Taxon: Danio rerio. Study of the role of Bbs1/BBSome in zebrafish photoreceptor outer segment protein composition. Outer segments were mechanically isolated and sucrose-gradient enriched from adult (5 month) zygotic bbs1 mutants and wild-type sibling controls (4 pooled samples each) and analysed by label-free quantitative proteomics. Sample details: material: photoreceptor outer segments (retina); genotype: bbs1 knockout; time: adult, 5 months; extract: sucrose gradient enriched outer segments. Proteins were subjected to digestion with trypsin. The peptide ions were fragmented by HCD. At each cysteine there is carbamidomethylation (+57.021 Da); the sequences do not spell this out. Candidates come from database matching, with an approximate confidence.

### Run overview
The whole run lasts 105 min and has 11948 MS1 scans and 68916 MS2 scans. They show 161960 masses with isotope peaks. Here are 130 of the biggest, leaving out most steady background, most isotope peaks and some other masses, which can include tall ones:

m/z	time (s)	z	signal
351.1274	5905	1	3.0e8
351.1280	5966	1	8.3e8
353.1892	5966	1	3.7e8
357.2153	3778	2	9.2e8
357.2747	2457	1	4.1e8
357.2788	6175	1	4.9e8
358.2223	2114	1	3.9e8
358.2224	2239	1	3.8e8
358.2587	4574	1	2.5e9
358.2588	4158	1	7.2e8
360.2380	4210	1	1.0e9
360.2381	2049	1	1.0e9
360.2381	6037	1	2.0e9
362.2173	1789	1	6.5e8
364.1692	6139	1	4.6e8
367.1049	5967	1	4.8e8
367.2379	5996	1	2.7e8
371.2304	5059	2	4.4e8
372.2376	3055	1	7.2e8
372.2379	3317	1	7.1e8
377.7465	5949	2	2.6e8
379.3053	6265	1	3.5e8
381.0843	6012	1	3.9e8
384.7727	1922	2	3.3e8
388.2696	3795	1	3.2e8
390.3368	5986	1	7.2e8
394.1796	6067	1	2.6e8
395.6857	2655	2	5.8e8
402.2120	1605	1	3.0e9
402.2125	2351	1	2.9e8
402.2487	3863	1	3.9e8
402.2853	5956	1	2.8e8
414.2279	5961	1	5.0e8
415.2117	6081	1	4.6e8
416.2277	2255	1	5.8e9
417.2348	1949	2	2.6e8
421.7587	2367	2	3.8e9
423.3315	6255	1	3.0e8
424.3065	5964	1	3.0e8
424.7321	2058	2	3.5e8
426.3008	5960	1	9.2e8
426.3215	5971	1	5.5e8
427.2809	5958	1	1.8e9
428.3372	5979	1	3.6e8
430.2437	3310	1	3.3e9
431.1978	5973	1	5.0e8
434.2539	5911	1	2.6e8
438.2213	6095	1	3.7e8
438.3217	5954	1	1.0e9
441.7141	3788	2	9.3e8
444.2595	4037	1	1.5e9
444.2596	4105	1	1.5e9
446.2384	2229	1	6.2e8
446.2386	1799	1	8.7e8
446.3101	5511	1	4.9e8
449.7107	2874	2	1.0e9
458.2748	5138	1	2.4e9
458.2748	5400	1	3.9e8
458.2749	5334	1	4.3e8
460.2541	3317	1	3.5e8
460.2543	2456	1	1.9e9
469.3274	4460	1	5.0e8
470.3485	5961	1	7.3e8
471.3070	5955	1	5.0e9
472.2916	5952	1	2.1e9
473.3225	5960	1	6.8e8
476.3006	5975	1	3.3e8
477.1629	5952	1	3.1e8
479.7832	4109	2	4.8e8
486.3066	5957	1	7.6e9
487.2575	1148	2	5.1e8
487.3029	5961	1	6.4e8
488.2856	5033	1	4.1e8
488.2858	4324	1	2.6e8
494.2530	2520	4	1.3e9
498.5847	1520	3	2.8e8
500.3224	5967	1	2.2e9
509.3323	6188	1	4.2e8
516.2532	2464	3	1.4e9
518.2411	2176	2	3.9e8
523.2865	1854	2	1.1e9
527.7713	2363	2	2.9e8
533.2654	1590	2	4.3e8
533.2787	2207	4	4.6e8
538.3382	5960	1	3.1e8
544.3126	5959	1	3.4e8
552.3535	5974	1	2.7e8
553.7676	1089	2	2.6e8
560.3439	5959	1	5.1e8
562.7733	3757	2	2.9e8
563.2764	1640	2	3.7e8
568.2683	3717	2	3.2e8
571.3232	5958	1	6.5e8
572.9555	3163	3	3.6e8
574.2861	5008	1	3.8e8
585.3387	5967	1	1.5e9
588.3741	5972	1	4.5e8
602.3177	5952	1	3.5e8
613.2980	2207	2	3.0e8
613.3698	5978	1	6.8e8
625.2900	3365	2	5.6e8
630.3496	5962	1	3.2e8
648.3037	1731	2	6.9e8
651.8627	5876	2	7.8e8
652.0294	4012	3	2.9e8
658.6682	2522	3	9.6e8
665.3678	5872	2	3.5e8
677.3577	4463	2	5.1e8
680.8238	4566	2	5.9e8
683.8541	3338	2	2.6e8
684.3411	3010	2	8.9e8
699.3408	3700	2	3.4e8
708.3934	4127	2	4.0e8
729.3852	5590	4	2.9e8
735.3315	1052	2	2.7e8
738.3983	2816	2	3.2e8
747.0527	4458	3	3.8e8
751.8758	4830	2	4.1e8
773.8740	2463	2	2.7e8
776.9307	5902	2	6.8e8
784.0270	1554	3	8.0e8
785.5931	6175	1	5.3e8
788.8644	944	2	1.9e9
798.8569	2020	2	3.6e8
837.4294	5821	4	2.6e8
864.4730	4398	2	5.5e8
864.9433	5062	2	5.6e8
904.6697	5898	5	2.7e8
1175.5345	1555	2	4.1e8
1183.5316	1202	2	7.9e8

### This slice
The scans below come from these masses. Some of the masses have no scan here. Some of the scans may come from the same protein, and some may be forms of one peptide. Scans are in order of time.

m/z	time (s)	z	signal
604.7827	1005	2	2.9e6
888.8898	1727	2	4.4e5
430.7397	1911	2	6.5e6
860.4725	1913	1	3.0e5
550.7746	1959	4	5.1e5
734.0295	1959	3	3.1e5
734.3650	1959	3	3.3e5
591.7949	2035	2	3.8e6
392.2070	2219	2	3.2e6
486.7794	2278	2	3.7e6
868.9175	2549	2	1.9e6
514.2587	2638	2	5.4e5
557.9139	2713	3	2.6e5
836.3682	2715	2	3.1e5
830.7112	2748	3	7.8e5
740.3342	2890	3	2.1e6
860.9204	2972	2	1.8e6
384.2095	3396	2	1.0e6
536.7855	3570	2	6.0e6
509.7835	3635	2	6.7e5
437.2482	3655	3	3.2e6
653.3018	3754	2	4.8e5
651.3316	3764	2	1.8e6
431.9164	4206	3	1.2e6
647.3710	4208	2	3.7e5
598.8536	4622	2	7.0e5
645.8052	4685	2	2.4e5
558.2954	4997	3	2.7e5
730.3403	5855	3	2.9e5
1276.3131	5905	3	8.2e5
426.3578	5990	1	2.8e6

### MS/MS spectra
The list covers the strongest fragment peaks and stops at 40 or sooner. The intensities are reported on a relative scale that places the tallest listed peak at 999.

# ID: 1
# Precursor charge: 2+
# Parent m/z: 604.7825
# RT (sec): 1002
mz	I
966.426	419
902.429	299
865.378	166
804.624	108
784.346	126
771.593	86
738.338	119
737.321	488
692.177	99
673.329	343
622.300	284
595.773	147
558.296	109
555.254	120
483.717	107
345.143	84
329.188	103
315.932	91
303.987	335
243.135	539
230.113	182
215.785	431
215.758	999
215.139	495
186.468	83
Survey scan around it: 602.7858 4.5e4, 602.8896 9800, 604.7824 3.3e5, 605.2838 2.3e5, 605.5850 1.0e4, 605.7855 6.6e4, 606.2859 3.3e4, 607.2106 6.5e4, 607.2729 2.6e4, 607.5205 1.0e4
Peak identities: [(622.300, "y5"), (737.321, "y6 +D"), (865.378, "y7 +Q"), (966.426, "y8 +T"), (483.717, "y8(2+)"), (243.135, "b2 +IE"), (558.296, "y5-64"), (902.429, "y8-64"), (215.139, "a2"), (595.773, "precursor-18(2+)"), (230.113, "internal TQ")]
Candidates, best first:
1) IETQDTQAM[Oxidation]R - good, 90%
Source protein: NAD-dependent malic enzyme, mitochondrial isoform X1 (me2, A0AC58JIG3)

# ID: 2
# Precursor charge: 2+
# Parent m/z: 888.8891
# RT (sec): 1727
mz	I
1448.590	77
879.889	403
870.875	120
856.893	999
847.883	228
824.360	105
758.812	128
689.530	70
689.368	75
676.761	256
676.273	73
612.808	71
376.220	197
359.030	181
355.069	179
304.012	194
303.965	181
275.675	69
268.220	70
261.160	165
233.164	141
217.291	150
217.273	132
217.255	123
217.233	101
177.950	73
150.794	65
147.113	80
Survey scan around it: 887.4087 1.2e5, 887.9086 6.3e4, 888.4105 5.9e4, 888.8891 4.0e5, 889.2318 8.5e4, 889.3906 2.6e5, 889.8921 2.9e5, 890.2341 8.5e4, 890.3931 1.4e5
Peak identities: none
Candidates, best first: unknown

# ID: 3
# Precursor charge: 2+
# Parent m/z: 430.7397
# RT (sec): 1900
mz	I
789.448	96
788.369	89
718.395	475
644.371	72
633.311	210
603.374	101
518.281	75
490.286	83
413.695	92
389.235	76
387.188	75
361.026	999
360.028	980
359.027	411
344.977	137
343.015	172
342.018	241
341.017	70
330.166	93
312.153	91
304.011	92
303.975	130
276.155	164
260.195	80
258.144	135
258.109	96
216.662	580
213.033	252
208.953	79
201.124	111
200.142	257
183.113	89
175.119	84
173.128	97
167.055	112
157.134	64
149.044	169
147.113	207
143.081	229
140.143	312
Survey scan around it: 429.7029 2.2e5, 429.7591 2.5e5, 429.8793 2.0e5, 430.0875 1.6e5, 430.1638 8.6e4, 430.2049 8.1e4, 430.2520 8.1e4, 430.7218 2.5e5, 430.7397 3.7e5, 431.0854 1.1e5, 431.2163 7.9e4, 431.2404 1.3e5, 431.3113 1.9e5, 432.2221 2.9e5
Peak identities: [(147.113, "y1 +K"), (276.155, "y2 +E"), (389.235, "y3 +I"), (490.286, "y4 +T"), (603.374, "y5 +L"), (718.395, "y6 +D"), (143.081, "b2 +AA"), (258.109, "b3 +D"), (258.144, "y2-18"), (312.153, "internal DLT-18"), (330.166, "internal DLT")]
Candidates, best first:
1) AADLTIEK - firm, 99%
Source protein: Branched-chain-amino-acid aminotransferase, mitochondrial isoform X1 (bcat2, A0AC58ILX1)

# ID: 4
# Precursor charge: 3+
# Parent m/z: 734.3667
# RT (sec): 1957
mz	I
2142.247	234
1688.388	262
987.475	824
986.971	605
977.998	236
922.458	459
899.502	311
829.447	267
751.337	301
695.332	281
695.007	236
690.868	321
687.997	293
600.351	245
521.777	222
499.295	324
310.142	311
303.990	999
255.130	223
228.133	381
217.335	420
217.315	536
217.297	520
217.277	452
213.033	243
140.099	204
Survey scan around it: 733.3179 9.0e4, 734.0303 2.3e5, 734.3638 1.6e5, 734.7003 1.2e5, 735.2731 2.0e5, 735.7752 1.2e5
Peak identities: [(499.295, "y4"), (600.351, "y5 +T"), (899.502, "y8 +AEV"), (922.458, "y17(2+)"), (986.971, "y18(2+) +E"), (228.133, "b2 +VQ"), (751.337, "b14(2+)"), (987.475, "y18(2+)+i")]
Candidates, best first:
1) VQEANAHLADHDAEVTPVQR with an M+1 precursor - good, 90%
Source protein: Lethal(2) giant larvae protein homolog 1 isoform X1 (llgl1, A0A8M2BBF6)

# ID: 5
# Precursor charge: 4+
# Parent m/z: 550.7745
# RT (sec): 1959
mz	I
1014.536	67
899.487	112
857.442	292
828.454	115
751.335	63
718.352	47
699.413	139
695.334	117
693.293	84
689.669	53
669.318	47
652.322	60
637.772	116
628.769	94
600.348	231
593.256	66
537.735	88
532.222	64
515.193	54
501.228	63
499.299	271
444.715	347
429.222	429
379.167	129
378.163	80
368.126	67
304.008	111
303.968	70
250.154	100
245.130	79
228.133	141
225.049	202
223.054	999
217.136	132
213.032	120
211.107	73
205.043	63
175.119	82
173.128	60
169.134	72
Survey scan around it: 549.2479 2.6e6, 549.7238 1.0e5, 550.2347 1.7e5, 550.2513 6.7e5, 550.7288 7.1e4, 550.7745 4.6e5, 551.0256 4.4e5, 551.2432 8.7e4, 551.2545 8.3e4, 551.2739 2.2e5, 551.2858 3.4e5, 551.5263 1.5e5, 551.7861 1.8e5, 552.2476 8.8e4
Peak identities: [(175.119, "y1 +R"), (499.299, "y4 +PVQ"), (250.154, "y4(2+)"), (600.348, "y5 +T"), (699.413, "y6 +V"), (828.454, "y7 +E"), (899.487, "y8 +A"), (1014.536, "y9 +D"), (669.318, "y12(2+) +ADH"), (228.133, "b2 +VQ"), (751.335, "b14(2+)"), (501.228, "b14(3+)"), (211.107, "b2-17")]
Candidates, best first:
1) VQEANAHLADHDAEVTPVQR - good, 90%
Source protein: Lethal(2) giant larvae protein homolog 1 isoform X1 (llgl1, A0A8M2BBF6)

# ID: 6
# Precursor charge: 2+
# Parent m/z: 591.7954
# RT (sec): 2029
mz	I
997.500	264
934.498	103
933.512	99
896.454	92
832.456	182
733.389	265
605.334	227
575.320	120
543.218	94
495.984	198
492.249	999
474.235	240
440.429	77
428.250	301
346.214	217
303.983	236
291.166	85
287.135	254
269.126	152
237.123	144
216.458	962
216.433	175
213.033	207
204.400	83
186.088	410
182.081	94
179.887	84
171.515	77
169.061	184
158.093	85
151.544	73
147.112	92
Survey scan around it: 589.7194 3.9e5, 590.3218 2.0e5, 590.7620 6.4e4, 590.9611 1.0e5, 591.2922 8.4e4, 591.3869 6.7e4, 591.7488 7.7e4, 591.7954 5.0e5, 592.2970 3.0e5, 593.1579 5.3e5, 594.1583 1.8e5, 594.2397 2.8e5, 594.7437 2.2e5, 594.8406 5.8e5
Peak identities: [(147.112, "y1 +K"), (492.249, "y4 +PTM[Oxidation]"), (605.334, "y5 +I"), (733.389, "y6 +Q"), (896.454, "y7 +Y"), (997.500, "y8 +T"), (186.088, "b2 +GQ"), (287.135, "b3 +T"), (428.250, "y4-64"), (474.235, "y4-18"), (832.456, "y7-64"), (169.061, "b2-17"), (269.126, "b3-18"), (158.093, "a2")]
Candidates, best first:
1) GQTYQIPTM[Oxidation]K - firm, 99%
Source protein: Branched-chain-amino-acid aminotransferase, mitochondrial isoform X1 (bcat2, A0AC58ILX1)

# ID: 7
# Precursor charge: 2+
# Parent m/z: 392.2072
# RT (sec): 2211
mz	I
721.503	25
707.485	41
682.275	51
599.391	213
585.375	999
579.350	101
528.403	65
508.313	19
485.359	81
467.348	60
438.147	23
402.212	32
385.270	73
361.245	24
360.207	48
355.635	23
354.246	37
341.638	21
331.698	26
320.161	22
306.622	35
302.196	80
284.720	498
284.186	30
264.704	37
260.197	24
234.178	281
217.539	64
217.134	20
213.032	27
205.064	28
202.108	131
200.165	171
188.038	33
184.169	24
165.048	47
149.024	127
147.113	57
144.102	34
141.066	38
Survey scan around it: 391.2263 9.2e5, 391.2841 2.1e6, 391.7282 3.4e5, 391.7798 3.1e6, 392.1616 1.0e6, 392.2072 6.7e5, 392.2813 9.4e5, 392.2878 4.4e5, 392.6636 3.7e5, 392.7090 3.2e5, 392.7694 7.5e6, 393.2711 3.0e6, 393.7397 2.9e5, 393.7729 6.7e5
Peak identities: [(147.113, "y1 +K"), (260.197, "y2 +L"), (361.245, "y3 +T"), (508.313, "y4 +F"), (579.350, "y5 +A"), (205.064, "b2 +GM[Oxidation]"), (141.066, "b2-64"), (360.207, "precursor-64(2+)")]
Candidates, best first:
1) GM[Oxidation]AFTLK - good, 90%
Source protein: NAD-dependent malic enzyme, mitochondrial isoform X1 (me2, A0AC58JIG3)

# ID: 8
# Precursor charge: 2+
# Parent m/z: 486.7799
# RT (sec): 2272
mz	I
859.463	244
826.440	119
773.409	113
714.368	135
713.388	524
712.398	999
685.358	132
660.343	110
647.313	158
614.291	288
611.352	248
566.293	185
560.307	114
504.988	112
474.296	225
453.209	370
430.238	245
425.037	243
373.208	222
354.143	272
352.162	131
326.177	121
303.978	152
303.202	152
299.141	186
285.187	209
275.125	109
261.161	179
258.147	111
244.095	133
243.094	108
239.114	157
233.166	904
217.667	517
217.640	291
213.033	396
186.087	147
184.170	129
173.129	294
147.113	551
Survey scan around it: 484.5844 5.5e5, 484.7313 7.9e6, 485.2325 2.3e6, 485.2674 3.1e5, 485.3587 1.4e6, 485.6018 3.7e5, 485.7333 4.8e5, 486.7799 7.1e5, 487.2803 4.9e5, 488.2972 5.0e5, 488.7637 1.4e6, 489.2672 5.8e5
Peak identities: [(147.113, "y1 +K"), (474.296, "y4 +DVI"), (611.352, "y5 +H"), (712.398, "y6 +T"), (859.463, "y7 +F"), (430.238, "y7(2+)"), (261.161, "b2 +LF"), (614.291, "b5 +THD"), (826.440, "b7 +VI"), (233.166, "a2"), (352.162, "internal HDV"), (354.143, "internal THD"), (453.209, "internal THDV")]
Candidates, best first:
1) LFTHDVIK - firm, 99%
Source protein: NAD-dependent malic enzyme, mitochondrial isoform X1 (me2, A0AC58JIG3)

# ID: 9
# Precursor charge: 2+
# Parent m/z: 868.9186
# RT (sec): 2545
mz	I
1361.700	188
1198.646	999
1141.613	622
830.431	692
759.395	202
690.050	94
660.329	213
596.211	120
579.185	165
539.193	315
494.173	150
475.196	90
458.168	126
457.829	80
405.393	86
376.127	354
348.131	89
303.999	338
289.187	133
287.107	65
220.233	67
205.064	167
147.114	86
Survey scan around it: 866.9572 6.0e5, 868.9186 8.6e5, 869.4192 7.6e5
Peak identities: [(147.114, "y1 +K"), (289.187, "y3 +AA"), (660.329, "y6 +QNE"), (759.395, "y7 +V"), (830.431, "y8 +A"), (1141.613, "y11 +PTI"), (1198.646, "y12 +G"), (1361.700, "y13 +Y"), (205.064, "b2 +M[Oxidation]G"), (376.127, "b4 +GN"), (539.193, "b5 +Y"), (596.211, "b6 +G"), (475.196, "b5-64"), (579.185, "b6-17"), (348.131, "a4")]
Candidates, best first:
1) M[Oxidation]GGNYGPTIAVQNEAAK - firm, 99%
Source protein: Branched-chain-amino-acid aminotransferase, mitochondrial isoform X1 (bcat2, A0AC58ILX1)

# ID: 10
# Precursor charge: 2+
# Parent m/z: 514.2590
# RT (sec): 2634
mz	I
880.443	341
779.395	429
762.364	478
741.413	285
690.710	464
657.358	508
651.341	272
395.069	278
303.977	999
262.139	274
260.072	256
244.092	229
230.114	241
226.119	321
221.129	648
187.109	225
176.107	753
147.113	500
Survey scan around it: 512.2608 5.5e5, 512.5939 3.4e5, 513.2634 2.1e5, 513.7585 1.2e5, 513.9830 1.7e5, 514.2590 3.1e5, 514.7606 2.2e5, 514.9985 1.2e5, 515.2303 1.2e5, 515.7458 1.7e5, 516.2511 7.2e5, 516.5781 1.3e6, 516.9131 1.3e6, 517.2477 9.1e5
Peak identities: [(147.113, "y1 +K"), (262.139, "y2 +D"), (651.341, "y5 +EFI"), (779.395, "y6 +Q"), (880.443, "y7 +T"), (762.364, "y6-17"), (221.129, "a2")]
Candidates, best first:
1) FTQEFIDK - firm, 99%
Source protein: Small ribosomal subunit protein uS9m (mrps9, Q0P4B8)

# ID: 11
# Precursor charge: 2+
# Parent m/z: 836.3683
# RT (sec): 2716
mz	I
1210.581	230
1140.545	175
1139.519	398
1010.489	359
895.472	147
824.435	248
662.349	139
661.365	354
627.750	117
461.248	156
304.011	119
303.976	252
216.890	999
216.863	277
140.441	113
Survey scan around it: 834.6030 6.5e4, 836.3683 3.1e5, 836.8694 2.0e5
Peak identities: [(461.248, "y4"), (661.365, "y6 +SL"), (824.435, "y7 +Y"), (895.472, "y8 +A"), (1010.489, "y9 +D"), (1139.519, "y10 +E"), (1210.581, "y11 +A")]
Candidates, best first:
1) AECTAEDAYSLTQGR - firm, 99%
Source protein: NAD-dependent malic enzyme, mitochondrial isoform X1 (me2, A0AC58JIG3)

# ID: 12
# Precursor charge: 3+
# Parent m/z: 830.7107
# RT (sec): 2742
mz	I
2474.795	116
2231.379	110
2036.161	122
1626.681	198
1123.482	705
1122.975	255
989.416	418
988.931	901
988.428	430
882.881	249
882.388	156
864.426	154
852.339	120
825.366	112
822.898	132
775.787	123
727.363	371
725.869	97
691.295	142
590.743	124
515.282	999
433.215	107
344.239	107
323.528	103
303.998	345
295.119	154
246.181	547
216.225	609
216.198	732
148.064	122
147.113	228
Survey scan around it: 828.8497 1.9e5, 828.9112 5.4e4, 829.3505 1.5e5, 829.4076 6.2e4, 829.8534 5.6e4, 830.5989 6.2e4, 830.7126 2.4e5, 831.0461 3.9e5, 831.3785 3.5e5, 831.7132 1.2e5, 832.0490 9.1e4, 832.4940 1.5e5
Peak identities: [(147.113, "y1 +K"), (246.181, "y2 +V"), (515.282, "y5 +PGD"), (727.363, "y7 +PD"), (864.426, "y8 +H"), (590.743, "b10(2+)"), (1626.681, "b14"), (882.388, "b15(2+) +H"), (988.428, "b17(2+) +PD"), (1122.975, "b20(2+) +PGD"), (988.931, "b17(2+)+i")]
Candidates, best first:
1) DRAYETDSNQEAFVHPDPGDVK - good, 90%
Source protein: NAD-dependent malic enzyme, mitochondrial isoform X1 (me2, A0AC58JIG3)

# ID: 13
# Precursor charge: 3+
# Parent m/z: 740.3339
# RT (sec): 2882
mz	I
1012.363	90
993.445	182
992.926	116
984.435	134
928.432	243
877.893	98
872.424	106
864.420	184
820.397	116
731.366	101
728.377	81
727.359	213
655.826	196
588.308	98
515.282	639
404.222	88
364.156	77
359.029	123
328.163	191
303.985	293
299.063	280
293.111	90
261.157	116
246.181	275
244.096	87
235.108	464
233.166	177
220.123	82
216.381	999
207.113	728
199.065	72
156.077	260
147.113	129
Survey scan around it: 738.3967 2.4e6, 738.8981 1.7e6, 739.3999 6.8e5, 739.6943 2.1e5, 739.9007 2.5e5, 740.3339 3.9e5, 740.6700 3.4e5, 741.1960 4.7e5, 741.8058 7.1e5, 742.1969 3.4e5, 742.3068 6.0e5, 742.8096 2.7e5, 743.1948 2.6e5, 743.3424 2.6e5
Compared with scan 12, the neutral mass is about 271.13 Da lighter. Recurring here: that scan's y1, y2, y5, y7 and y8.
Peak identities: [(147.113, "y1 +K"), (246.181, "y2 +V"), (515.282, "y5 +PGD"), (727.359, "y7 +PD"), (864.420, "y8 +H"), (655.826, "y12(2+)"), (820.397, "y15(2+) +SNQ"), (877.893, "y16(2+) +D"), (928.432, "y17(2+) +T"), (235.108, "b2 +AY"), (364.156, "b3 +E"), (984.435, "y18-17(2+)"), (207.113, "a2")]
Candidates, best first:
1) AYETDSNQEAFVHPDPGDVK - firm, 99%
Source protein: NAD-dependent malic enzyme, mitochondrial isoform X1 (me2, A0AC58JIG3)

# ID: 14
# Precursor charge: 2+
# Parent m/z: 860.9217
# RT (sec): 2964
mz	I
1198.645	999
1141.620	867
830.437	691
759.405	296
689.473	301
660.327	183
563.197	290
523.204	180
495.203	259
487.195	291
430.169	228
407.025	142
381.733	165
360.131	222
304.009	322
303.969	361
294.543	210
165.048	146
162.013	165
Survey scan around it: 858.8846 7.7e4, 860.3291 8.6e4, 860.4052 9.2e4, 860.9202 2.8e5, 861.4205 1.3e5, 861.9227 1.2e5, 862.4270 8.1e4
Relative to scan 9, the neutral mass is about 15.99 Da lighter. The peaks in common include scan 9's y6, y7, y8, y11 and y12. Shifted by that mass: that scan's b4 to 360.131, b5 to 523.204.
Peak identities: [(660.327, "y6"), (759.405, "y7 +V"), (830.437, "y8 +A"), (1141.620, "y11 +PTI"), (1198.645, "y12 +G"), (360.131, "b4"), (523.204, "b5 +Y"), (563.197, "b6-17"), (495.203, "a5")]
Candidates, best first:
1) MGGNYGPTIAVQNEAAK - good, 90%
Source protein: Branched-chain-amino-acid aminotransferase, mitochondrial isoform X1 (bcat2, A0AC58ILX1)

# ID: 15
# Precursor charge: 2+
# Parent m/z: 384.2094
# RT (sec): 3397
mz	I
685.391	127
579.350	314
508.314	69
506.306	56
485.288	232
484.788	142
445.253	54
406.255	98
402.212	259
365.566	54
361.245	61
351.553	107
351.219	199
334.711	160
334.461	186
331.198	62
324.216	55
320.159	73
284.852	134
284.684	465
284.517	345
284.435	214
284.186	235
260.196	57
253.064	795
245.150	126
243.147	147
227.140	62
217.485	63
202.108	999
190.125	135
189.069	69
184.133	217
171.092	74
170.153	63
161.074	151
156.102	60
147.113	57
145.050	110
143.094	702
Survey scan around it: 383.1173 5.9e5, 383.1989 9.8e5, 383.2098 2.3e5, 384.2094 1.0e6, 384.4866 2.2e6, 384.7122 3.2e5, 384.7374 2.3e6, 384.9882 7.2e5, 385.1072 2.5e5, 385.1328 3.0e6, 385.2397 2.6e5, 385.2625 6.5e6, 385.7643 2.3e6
Against scan 7, this peptide measures about 16.00 Da lighter. Shared peaks include scan 7's y1, y2, y3, y4 and y5. Shifted by that mass: that scan's b2 to 189.069.
Peak identities: [(147.113, "y1 +K"), (260.196, "y2 +L"), (361.245, "y3 +T"), (508.314, "y4 +F"), (579.350, "y5 +A"), (189.069, "b2 +GM"), (161.074, "a2")]
Candidates, best first:
1) GMAFTLK - good, 90%
Source protein: NAD-dependent malic enzyme, mitochondrial isoform X1 (me2, A0AC58JIG3)

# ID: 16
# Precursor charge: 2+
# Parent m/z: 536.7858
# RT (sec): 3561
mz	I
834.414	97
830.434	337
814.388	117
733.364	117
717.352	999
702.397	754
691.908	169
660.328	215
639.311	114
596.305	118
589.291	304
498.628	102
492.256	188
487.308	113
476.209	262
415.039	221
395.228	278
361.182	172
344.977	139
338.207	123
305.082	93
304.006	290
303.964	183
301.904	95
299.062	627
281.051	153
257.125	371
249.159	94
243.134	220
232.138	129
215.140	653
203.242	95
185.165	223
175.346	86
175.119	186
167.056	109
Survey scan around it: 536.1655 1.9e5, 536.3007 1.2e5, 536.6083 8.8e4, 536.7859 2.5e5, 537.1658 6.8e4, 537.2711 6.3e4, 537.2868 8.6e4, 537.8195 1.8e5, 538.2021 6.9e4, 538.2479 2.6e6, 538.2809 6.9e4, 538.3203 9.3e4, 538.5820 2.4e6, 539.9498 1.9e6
Peak identities: [(175.119, "y1 +R"), (232.138, "y2 +G"), (361.182, "y3 +E"), (476.209, "y4 +D"), (589.291, "y5 +L"), (660.328, "y6 +A"), (717.352, "y7 +G"), (830.434, "y8 +L"), (243.134, "b2 +EL"), (338.207, "b3-18"), (395.228, "b4-18"), (215.140, "a2")]
Candidates, best first:
1) ELLGALDEGR - firm, 99%
Source protein: Branched-chain-amino-acid aminotransferase, mitochondrial isoform X1 (bcat2, A0AC58ILX1)

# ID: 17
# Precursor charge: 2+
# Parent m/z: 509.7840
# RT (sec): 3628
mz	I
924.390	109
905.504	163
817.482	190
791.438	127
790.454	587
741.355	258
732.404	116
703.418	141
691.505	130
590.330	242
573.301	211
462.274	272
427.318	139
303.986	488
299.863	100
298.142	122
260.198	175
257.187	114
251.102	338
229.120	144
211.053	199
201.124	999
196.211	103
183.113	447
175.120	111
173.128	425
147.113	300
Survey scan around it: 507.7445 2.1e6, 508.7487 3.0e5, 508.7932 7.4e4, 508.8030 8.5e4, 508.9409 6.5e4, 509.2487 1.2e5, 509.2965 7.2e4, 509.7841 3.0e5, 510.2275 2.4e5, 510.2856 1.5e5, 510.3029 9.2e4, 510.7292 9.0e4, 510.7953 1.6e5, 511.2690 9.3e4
Peak identities: [(147.113, "y1 +K"), (260.198, "y2 +I"), (462.274, "y4 +MA"), (590.330, "y5 +Q"), (703.418, "y6 +L"), (790.454, "y7 +S"), (229.120, "b2 +EV"), (573.301, "y5-17"), (298.142, "b3-18"), (741.355, "b7-18"), (201.124, "a2")]
Candidates, best first:
1) EVSLQMAIK - firm, 99%
Source protein: NAD-dependent malic enzyme, mitochondrial isoform X1 (me2, A0AC58JIG3)

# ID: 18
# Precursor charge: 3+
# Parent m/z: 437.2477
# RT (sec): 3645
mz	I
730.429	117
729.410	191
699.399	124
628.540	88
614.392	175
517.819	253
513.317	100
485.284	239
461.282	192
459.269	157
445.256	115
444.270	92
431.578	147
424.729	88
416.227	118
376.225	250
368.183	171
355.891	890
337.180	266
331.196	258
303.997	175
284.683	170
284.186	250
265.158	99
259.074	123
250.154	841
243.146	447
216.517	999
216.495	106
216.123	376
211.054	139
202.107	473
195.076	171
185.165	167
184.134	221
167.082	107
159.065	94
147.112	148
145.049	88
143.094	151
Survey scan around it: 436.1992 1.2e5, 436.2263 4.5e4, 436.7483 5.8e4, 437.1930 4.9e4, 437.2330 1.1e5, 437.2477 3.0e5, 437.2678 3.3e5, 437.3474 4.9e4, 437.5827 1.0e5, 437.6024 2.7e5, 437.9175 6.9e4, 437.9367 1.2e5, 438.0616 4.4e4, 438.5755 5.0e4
Peak identities: [(147.112, "y1 +K"), (331.196, "y3 +PS"), (376.225, "y7(2+)"), (461.282, "y9(2+) +GI"), (517.819, "y10(2+) +L"), (259.074, "b2-17"), (368.183, "b7-18(2+)"), (424.729, "b8-18(2+)")]
Candidates, best first:
1) QM[Oxidation]LGIHGLLPSK - firm, 99%
Source protein: NAD-dependent malic enzyme, mitochondrial isoform X1 (me2, A0AC58JIG3)

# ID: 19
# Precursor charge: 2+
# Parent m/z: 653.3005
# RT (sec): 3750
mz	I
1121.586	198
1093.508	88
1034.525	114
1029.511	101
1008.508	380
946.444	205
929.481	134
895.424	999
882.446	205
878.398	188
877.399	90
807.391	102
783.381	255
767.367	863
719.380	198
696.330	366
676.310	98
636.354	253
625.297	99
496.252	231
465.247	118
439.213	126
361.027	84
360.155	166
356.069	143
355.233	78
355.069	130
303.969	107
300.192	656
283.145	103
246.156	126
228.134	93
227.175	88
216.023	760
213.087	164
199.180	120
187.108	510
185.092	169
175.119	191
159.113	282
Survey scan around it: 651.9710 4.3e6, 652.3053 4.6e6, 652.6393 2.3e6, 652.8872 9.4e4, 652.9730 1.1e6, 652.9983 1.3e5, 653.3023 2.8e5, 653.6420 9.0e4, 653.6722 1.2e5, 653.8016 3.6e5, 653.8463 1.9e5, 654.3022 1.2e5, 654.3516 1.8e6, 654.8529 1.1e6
Peak identities: [(175.119, "y1 +R"), (783.381, "y6"), (946.444, "y7 +Y"), (1093.508, "y8 +F"), (213.087, "b2 +DP"), (360.155, "b3 +F"), (719.380, "y6-64"), (882.446, "y7-64"), (1029.511, "y8-64"), (185.092, "a2")]
Candidates, best first:
1) DPFYM[Oxidation]GLYQR - firm, 99%
Source protein: NAD-dependent malic enzyme, mitochondrial isoform X1 (me2, A0AC58JIG3)

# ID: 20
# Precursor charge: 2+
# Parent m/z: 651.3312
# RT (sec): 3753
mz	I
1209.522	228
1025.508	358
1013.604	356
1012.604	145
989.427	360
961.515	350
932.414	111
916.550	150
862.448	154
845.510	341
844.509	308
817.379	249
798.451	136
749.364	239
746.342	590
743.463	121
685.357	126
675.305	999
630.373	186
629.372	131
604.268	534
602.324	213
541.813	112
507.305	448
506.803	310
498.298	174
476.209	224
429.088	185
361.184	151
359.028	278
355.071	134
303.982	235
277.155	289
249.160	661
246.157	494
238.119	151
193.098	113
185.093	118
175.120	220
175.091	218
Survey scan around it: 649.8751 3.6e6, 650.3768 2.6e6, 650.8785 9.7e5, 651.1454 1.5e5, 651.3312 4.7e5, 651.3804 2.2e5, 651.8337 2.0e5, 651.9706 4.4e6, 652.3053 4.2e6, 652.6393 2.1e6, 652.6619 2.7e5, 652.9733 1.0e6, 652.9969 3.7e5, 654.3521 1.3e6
Peak identities: [(175.120, "y1 +R"), (602.324, "y5"), (749.364, "y6 +M[Oxidation]"), (862.448, "y7 +L"), (1025.508, "y8 +Y"), (277.155, "b2 +YI"), (798.451, "y7-64"), (961.515, "y8-64"), (249.160, "a2")]
Candidates, best first:
1) YIYLM[Oxidation]GIQER - firm, 99%
Source protein: NAD-dependent malic enzyme, mitochondrial isoform X1 (me2, A0AC58JIG3)
Further peaks fit a co-eluting peptide: AMTTLNIGYGDAAAQDDAR (3+), giving y2 246.157, y3 361.184, y4 476.209, y5 604.268, y6 675.305, y7 746.342, y8 817.379, y9 932.414, y10 989.427, y12 1209.522

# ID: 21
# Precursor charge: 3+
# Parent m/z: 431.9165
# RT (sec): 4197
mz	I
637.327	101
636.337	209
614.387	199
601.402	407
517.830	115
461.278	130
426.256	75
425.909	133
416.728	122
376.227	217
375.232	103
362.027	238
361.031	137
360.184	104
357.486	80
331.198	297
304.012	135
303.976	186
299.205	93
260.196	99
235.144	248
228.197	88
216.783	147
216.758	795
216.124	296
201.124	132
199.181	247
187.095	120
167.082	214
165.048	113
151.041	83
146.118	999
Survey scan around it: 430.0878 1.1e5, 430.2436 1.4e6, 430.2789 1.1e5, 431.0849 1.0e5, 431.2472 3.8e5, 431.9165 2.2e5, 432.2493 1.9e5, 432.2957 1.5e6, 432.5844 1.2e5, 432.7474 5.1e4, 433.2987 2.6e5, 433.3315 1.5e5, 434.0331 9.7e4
Against scan 18, this peptide measures about 15.99 Da lighter. Shared peaks include that scan's y3, y7(2+) and y9(2+).
Peak identities: [(331.198, "y3 +PSK"), (614.387, "y6 +GLL"), (376.227, "y7(2+) +H"), (461.278, "y9(2+) +GI"), (360.184, "b7-18(2+)"), (416.728, "b8-18(2+)"), (425.909, "precursor-18(3+)")]
Candidates, best first:
1) QMLGIHGLLPSK - good, 90%
Source protein: NAD-dependent malic enzyme, mitochondrial isoform X1 (me2, A0AC58JIG3)

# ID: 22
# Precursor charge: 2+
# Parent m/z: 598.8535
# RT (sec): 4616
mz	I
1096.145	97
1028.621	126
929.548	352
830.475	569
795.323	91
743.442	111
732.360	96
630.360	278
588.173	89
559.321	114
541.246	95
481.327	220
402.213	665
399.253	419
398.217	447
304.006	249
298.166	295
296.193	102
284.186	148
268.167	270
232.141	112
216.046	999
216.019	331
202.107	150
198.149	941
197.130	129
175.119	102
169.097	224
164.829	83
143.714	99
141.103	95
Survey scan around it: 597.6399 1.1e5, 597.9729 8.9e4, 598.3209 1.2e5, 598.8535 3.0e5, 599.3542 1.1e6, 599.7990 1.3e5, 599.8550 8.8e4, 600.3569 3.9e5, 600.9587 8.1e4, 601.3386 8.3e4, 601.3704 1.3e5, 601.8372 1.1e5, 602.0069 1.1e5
Peak identities: [(175.119, "y1 +R"), (232.141, "y2 +G"), (559.321, "y5 +VLD"), (630.360, "y6 +A"), (743.442, "y7 +I"), (830.475, "y8 +S"), (929.548, "y9 +V"), (1028.621, "y10 +V"), (169.097, "b2 +AP"), (268.167, "b3 +V"), (141.103, "a2")]
Candidates, best first:
1) APVVSIAVLDGR - firm, 99%
Source protein: Lethal(2) giant larvae protein homolog 1 isoform X1 (llgl1, A0A8M2BBF6)

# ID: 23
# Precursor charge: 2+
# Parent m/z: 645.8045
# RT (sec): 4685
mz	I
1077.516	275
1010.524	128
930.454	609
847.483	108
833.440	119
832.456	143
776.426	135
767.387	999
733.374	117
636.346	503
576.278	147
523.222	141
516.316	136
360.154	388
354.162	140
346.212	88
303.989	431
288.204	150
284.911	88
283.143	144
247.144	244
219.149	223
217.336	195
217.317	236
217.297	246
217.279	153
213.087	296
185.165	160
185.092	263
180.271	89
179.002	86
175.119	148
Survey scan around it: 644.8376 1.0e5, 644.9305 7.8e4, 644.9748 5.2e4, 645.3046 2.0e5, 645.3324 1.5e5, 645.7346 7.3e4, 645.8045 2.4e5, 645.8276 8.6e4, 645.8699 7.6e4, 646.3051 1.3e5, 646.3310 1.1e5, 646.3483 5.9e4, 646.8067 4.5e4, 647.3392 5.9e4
Peak identities: [(175.119, "y1 +R"), (636.346, "y5"), (767.387, "y6 +M"), (930.454, "y7 +Y"), (1077.516, "y8 +F"), (213.087, "b2 +DP"), (360.154, "b3 +F"), (523.222, "b4 +Y"), (185.092, "a2")]
Candidates, best first:
1) DPFYMGLYQR with an M+1 precursor - firm, 99%
Source protein: NAD-dependent malic enzyme, mitochondrial isoform X1 (me2, A0AC58JIG3)

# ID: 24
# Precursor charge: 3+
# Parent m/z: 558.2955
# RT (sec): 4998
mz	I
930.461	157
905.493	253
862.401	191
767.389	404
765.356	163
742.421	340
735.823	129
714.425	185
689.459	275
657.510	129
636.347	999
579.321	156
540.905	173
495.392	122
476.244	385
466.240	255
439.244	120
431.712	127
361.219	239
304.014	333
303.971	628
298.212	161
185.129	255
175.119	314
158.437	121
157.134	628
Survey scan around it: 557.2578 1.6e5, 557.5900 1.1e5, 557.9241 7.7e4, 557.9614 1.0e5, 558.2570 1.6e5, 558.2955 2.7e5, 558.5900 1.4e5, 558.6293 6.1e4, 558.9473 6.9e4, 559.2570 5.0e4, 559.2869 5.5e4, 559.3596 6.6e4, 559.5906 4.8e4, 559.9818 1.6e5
Peak identities: [(175.119, "y1 +R"), (466.240, "y3 +YQ"), (579.321, "y4 +L"), (636.347, "y5 +G"), (767.389, "y6 +M"), (930.461, "y7 +Y"), (742.421, "b6"), (905.493, "b7 +Y"), (714.425, "a6")]
Candidates, best first:
1) LLRDPFYMGLYQR with an M+1 precursor - firm, 99%
Source protein: NAD-dependent malic enzyme, mitochondrial isoform X1 (me2, A0AC58JIG3)

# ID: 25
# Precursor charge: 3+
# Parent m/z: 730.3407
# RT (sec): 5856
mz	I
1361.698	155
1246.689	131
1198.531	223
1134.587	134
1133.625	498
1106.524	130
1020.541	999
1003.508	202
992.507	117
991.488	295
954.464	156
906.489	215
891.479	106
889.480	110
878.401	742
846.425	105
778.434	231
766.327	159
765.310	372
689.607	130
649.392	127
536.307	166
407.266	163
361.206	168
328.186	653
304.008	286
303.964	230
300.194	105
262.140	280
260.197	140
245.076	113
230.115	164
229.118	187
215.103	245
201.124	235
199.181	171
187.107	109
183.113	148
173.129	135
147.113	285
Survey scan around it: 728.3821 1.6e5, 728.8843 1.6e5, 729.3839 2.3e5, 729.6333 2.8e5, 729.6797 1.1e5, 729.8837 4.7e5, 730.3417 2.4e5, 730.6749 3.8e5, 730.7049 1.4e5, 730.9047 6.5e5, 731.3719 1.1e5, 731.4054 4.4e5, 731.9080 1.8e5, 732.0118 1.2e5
Peak identities: [(147.113, "y1 +K"), (262.140, "y2 +D"), (361.206, "y3 +V"), (954.464, "y8"), (1198.531, "y10 +DE"), (765.310, "b6"), (878.401, "b7 +L"), (991.488, "b8 +I"), (1106.524, "b9 +D")]
Candidates, best first:
1) SQRYDDLIDEFM[Oxidation]EAVVDK - good, 90%
Source protein: NAD-dependent malic enzyme, mitochondrial isoform X1 (me2, A0AC58JIG3)
Further peaks fit a co-eluting peptide: VDLLNQEIEFLK (2+), giving b2 215.103, y2 260.197, b3 328.186, y3 407.266, y4 536.307, y5 649.392, y6 778.434, y7 906.489, y8 1020.541, y9 1133.625

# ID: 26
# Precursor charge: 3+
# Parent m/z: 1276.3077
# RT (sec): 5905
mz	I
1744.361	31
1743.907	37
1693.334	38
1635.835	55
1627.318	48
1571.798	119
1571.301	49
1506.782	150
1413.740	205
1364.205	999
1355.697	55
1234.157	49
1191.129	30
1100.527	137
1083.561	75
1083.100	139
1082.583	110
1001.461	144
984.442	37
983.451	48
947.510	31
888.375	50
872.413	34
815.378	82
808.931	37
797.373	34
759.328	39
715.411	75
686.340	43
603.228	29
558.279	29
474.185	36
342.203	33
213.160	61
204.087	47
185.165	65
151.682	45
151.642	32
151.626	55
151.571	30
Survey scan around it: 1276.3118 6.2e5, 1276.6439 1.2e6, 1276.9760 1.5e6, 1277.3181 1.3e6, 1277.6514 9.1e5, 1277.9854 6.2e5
Peak identities: [(715.411, "y7"), (1234.157, "y23(2+)"), (1364.205, "y25(2+) +PY"), (1413.740, "y26(2+) +V"), (1506.782, "y27(2+) +W"), (1571.301, "y28(2+) +E"), (213.160, "b2 +LV"), (342.203, "b3 +E"), (558.279, "b5 +TD"), (686.340, "b6 +Q"), (815.378, "b7 +E"), (1001.461, "b8 +W"), (1100.527, "b9 +V"), (1355.697, "y25-17(2+)"), (797.373, "b7-18"), (983.451, "b8-18"), (984.442, "b8-17"), (185.165, "a2"), (474.185, "internal ETDQ"), (1571.798, "y28(2+)+i")]
Candidates, best first:
1) LVETDQEWVPYSTDASLYIRPTFIGTEPSLGVSR - good, 90%
Source protein: Branched-chain-amino-acid aminotransferase, mitochondrial isoform X1 (bcat2, A0AC58ILX1)

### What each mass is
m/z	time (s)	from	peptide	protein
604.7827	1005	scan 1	IETQDTQAM[Oxidation]R	me2
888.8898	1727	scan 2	unknown	-
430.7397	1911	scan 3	AADLTIEK	bcat2
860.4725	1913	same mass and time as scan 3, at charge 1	AADLTIEK	bcat2
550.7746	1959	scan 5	VQEANAHLADHDAEVTPVQR	llgl1
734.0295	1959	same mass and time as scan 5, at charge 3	VQEANAHLADHDAEVTPVQR	llgl1
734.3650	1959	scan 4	VQEANAHLADHDAEVTPVQR with an M+1 precursor	llgl1
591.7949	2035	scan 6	GQTYQIPTM[Oxidation]K	bcat2
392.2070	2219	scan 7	GM[Oxidation]AFTLK	me2
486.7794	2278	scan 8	LFTHDVIK	me2
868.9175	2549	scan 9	M[Oxidation]GGNYGPTIAVQNEAAK	bcat2
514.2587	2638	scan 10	FTQEFIDK	mrps9
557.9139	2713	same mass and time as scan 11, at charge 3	AECTAEDAYSLTQGR	me2
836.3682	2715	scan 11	AECTAEDAYSLTQGR	me2
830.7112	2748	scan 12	DRAYETDSNQEAFVHPDPGDVK	me2
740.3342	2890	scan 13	AYETDSNQEAFVHPDPGDVK	me2
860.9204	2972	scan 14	MGGNYGPTIAVQNEAAK	bcat2
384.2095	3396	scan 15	GMAFTLK	me2
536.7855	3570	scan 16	ELLGALDEGR	bcat2
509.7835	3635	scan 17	EVSLQMAIK	me2
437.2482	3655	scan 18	QM[Oxidation]LGIHGLLPSK	me2
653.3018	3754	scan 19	DPFYM[Oxidation]GLYQR	me2
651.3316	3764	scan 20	YIYLM[Oxidation]GIQER	me2
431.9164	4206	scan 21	QMLGIHGLLPSK	me2
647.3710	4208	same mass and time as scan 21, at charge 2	QMLGIHGLLPSK	me2
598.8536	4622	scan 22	APVVSIAVLDGR	llgl1
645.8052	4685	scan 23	DPFYMGLYQR with an M+1 precursor	me2
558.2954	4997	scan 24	LLRDPFYMGLYQR with an M+1 precursor	me2
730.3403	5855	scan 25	SQRYDDLIDEFM[Oxidation]EAVVDK	me2
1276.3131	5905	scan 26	LVETDQEWVPYSTDASLYIRPTFIGTEPSLGVSR	bcat2
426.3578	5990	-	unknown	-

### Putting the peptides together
- Scans 1, 7, 8, 11, 12, 13, 15, 17, 18, 19, 20, 21, 23, 24 and 25: 12 peptides of NAD-dependent malic enzyme, mitochondrial isoform X1 (me2, A0AC58JIG3). These scans cover residues 37-43, 46-67, 82-91, 212-224, 228-245, 353-374, 397-404, 425-439 and 520-528 of its 581 residues.
- Scans 3, 6, 9, 14, 16 and 26: 5 peptides of Branched-chain-amino-acid aminotransferase, mitochondrial isoform X1 (bcat2, A0AC58ILX1). These scans cover residues 128-135, 245-278, 324-340, 416-425 and 448-457 of its 487 residues.
- Scans 4, 5 and 22: 2 peptides of Lethal(2) giant larvae protein homolog 1 isoform X1 (llgl1, A0A8M2BBF6). These scans cover residues 680-699 and 775-786 of its 1041 residues.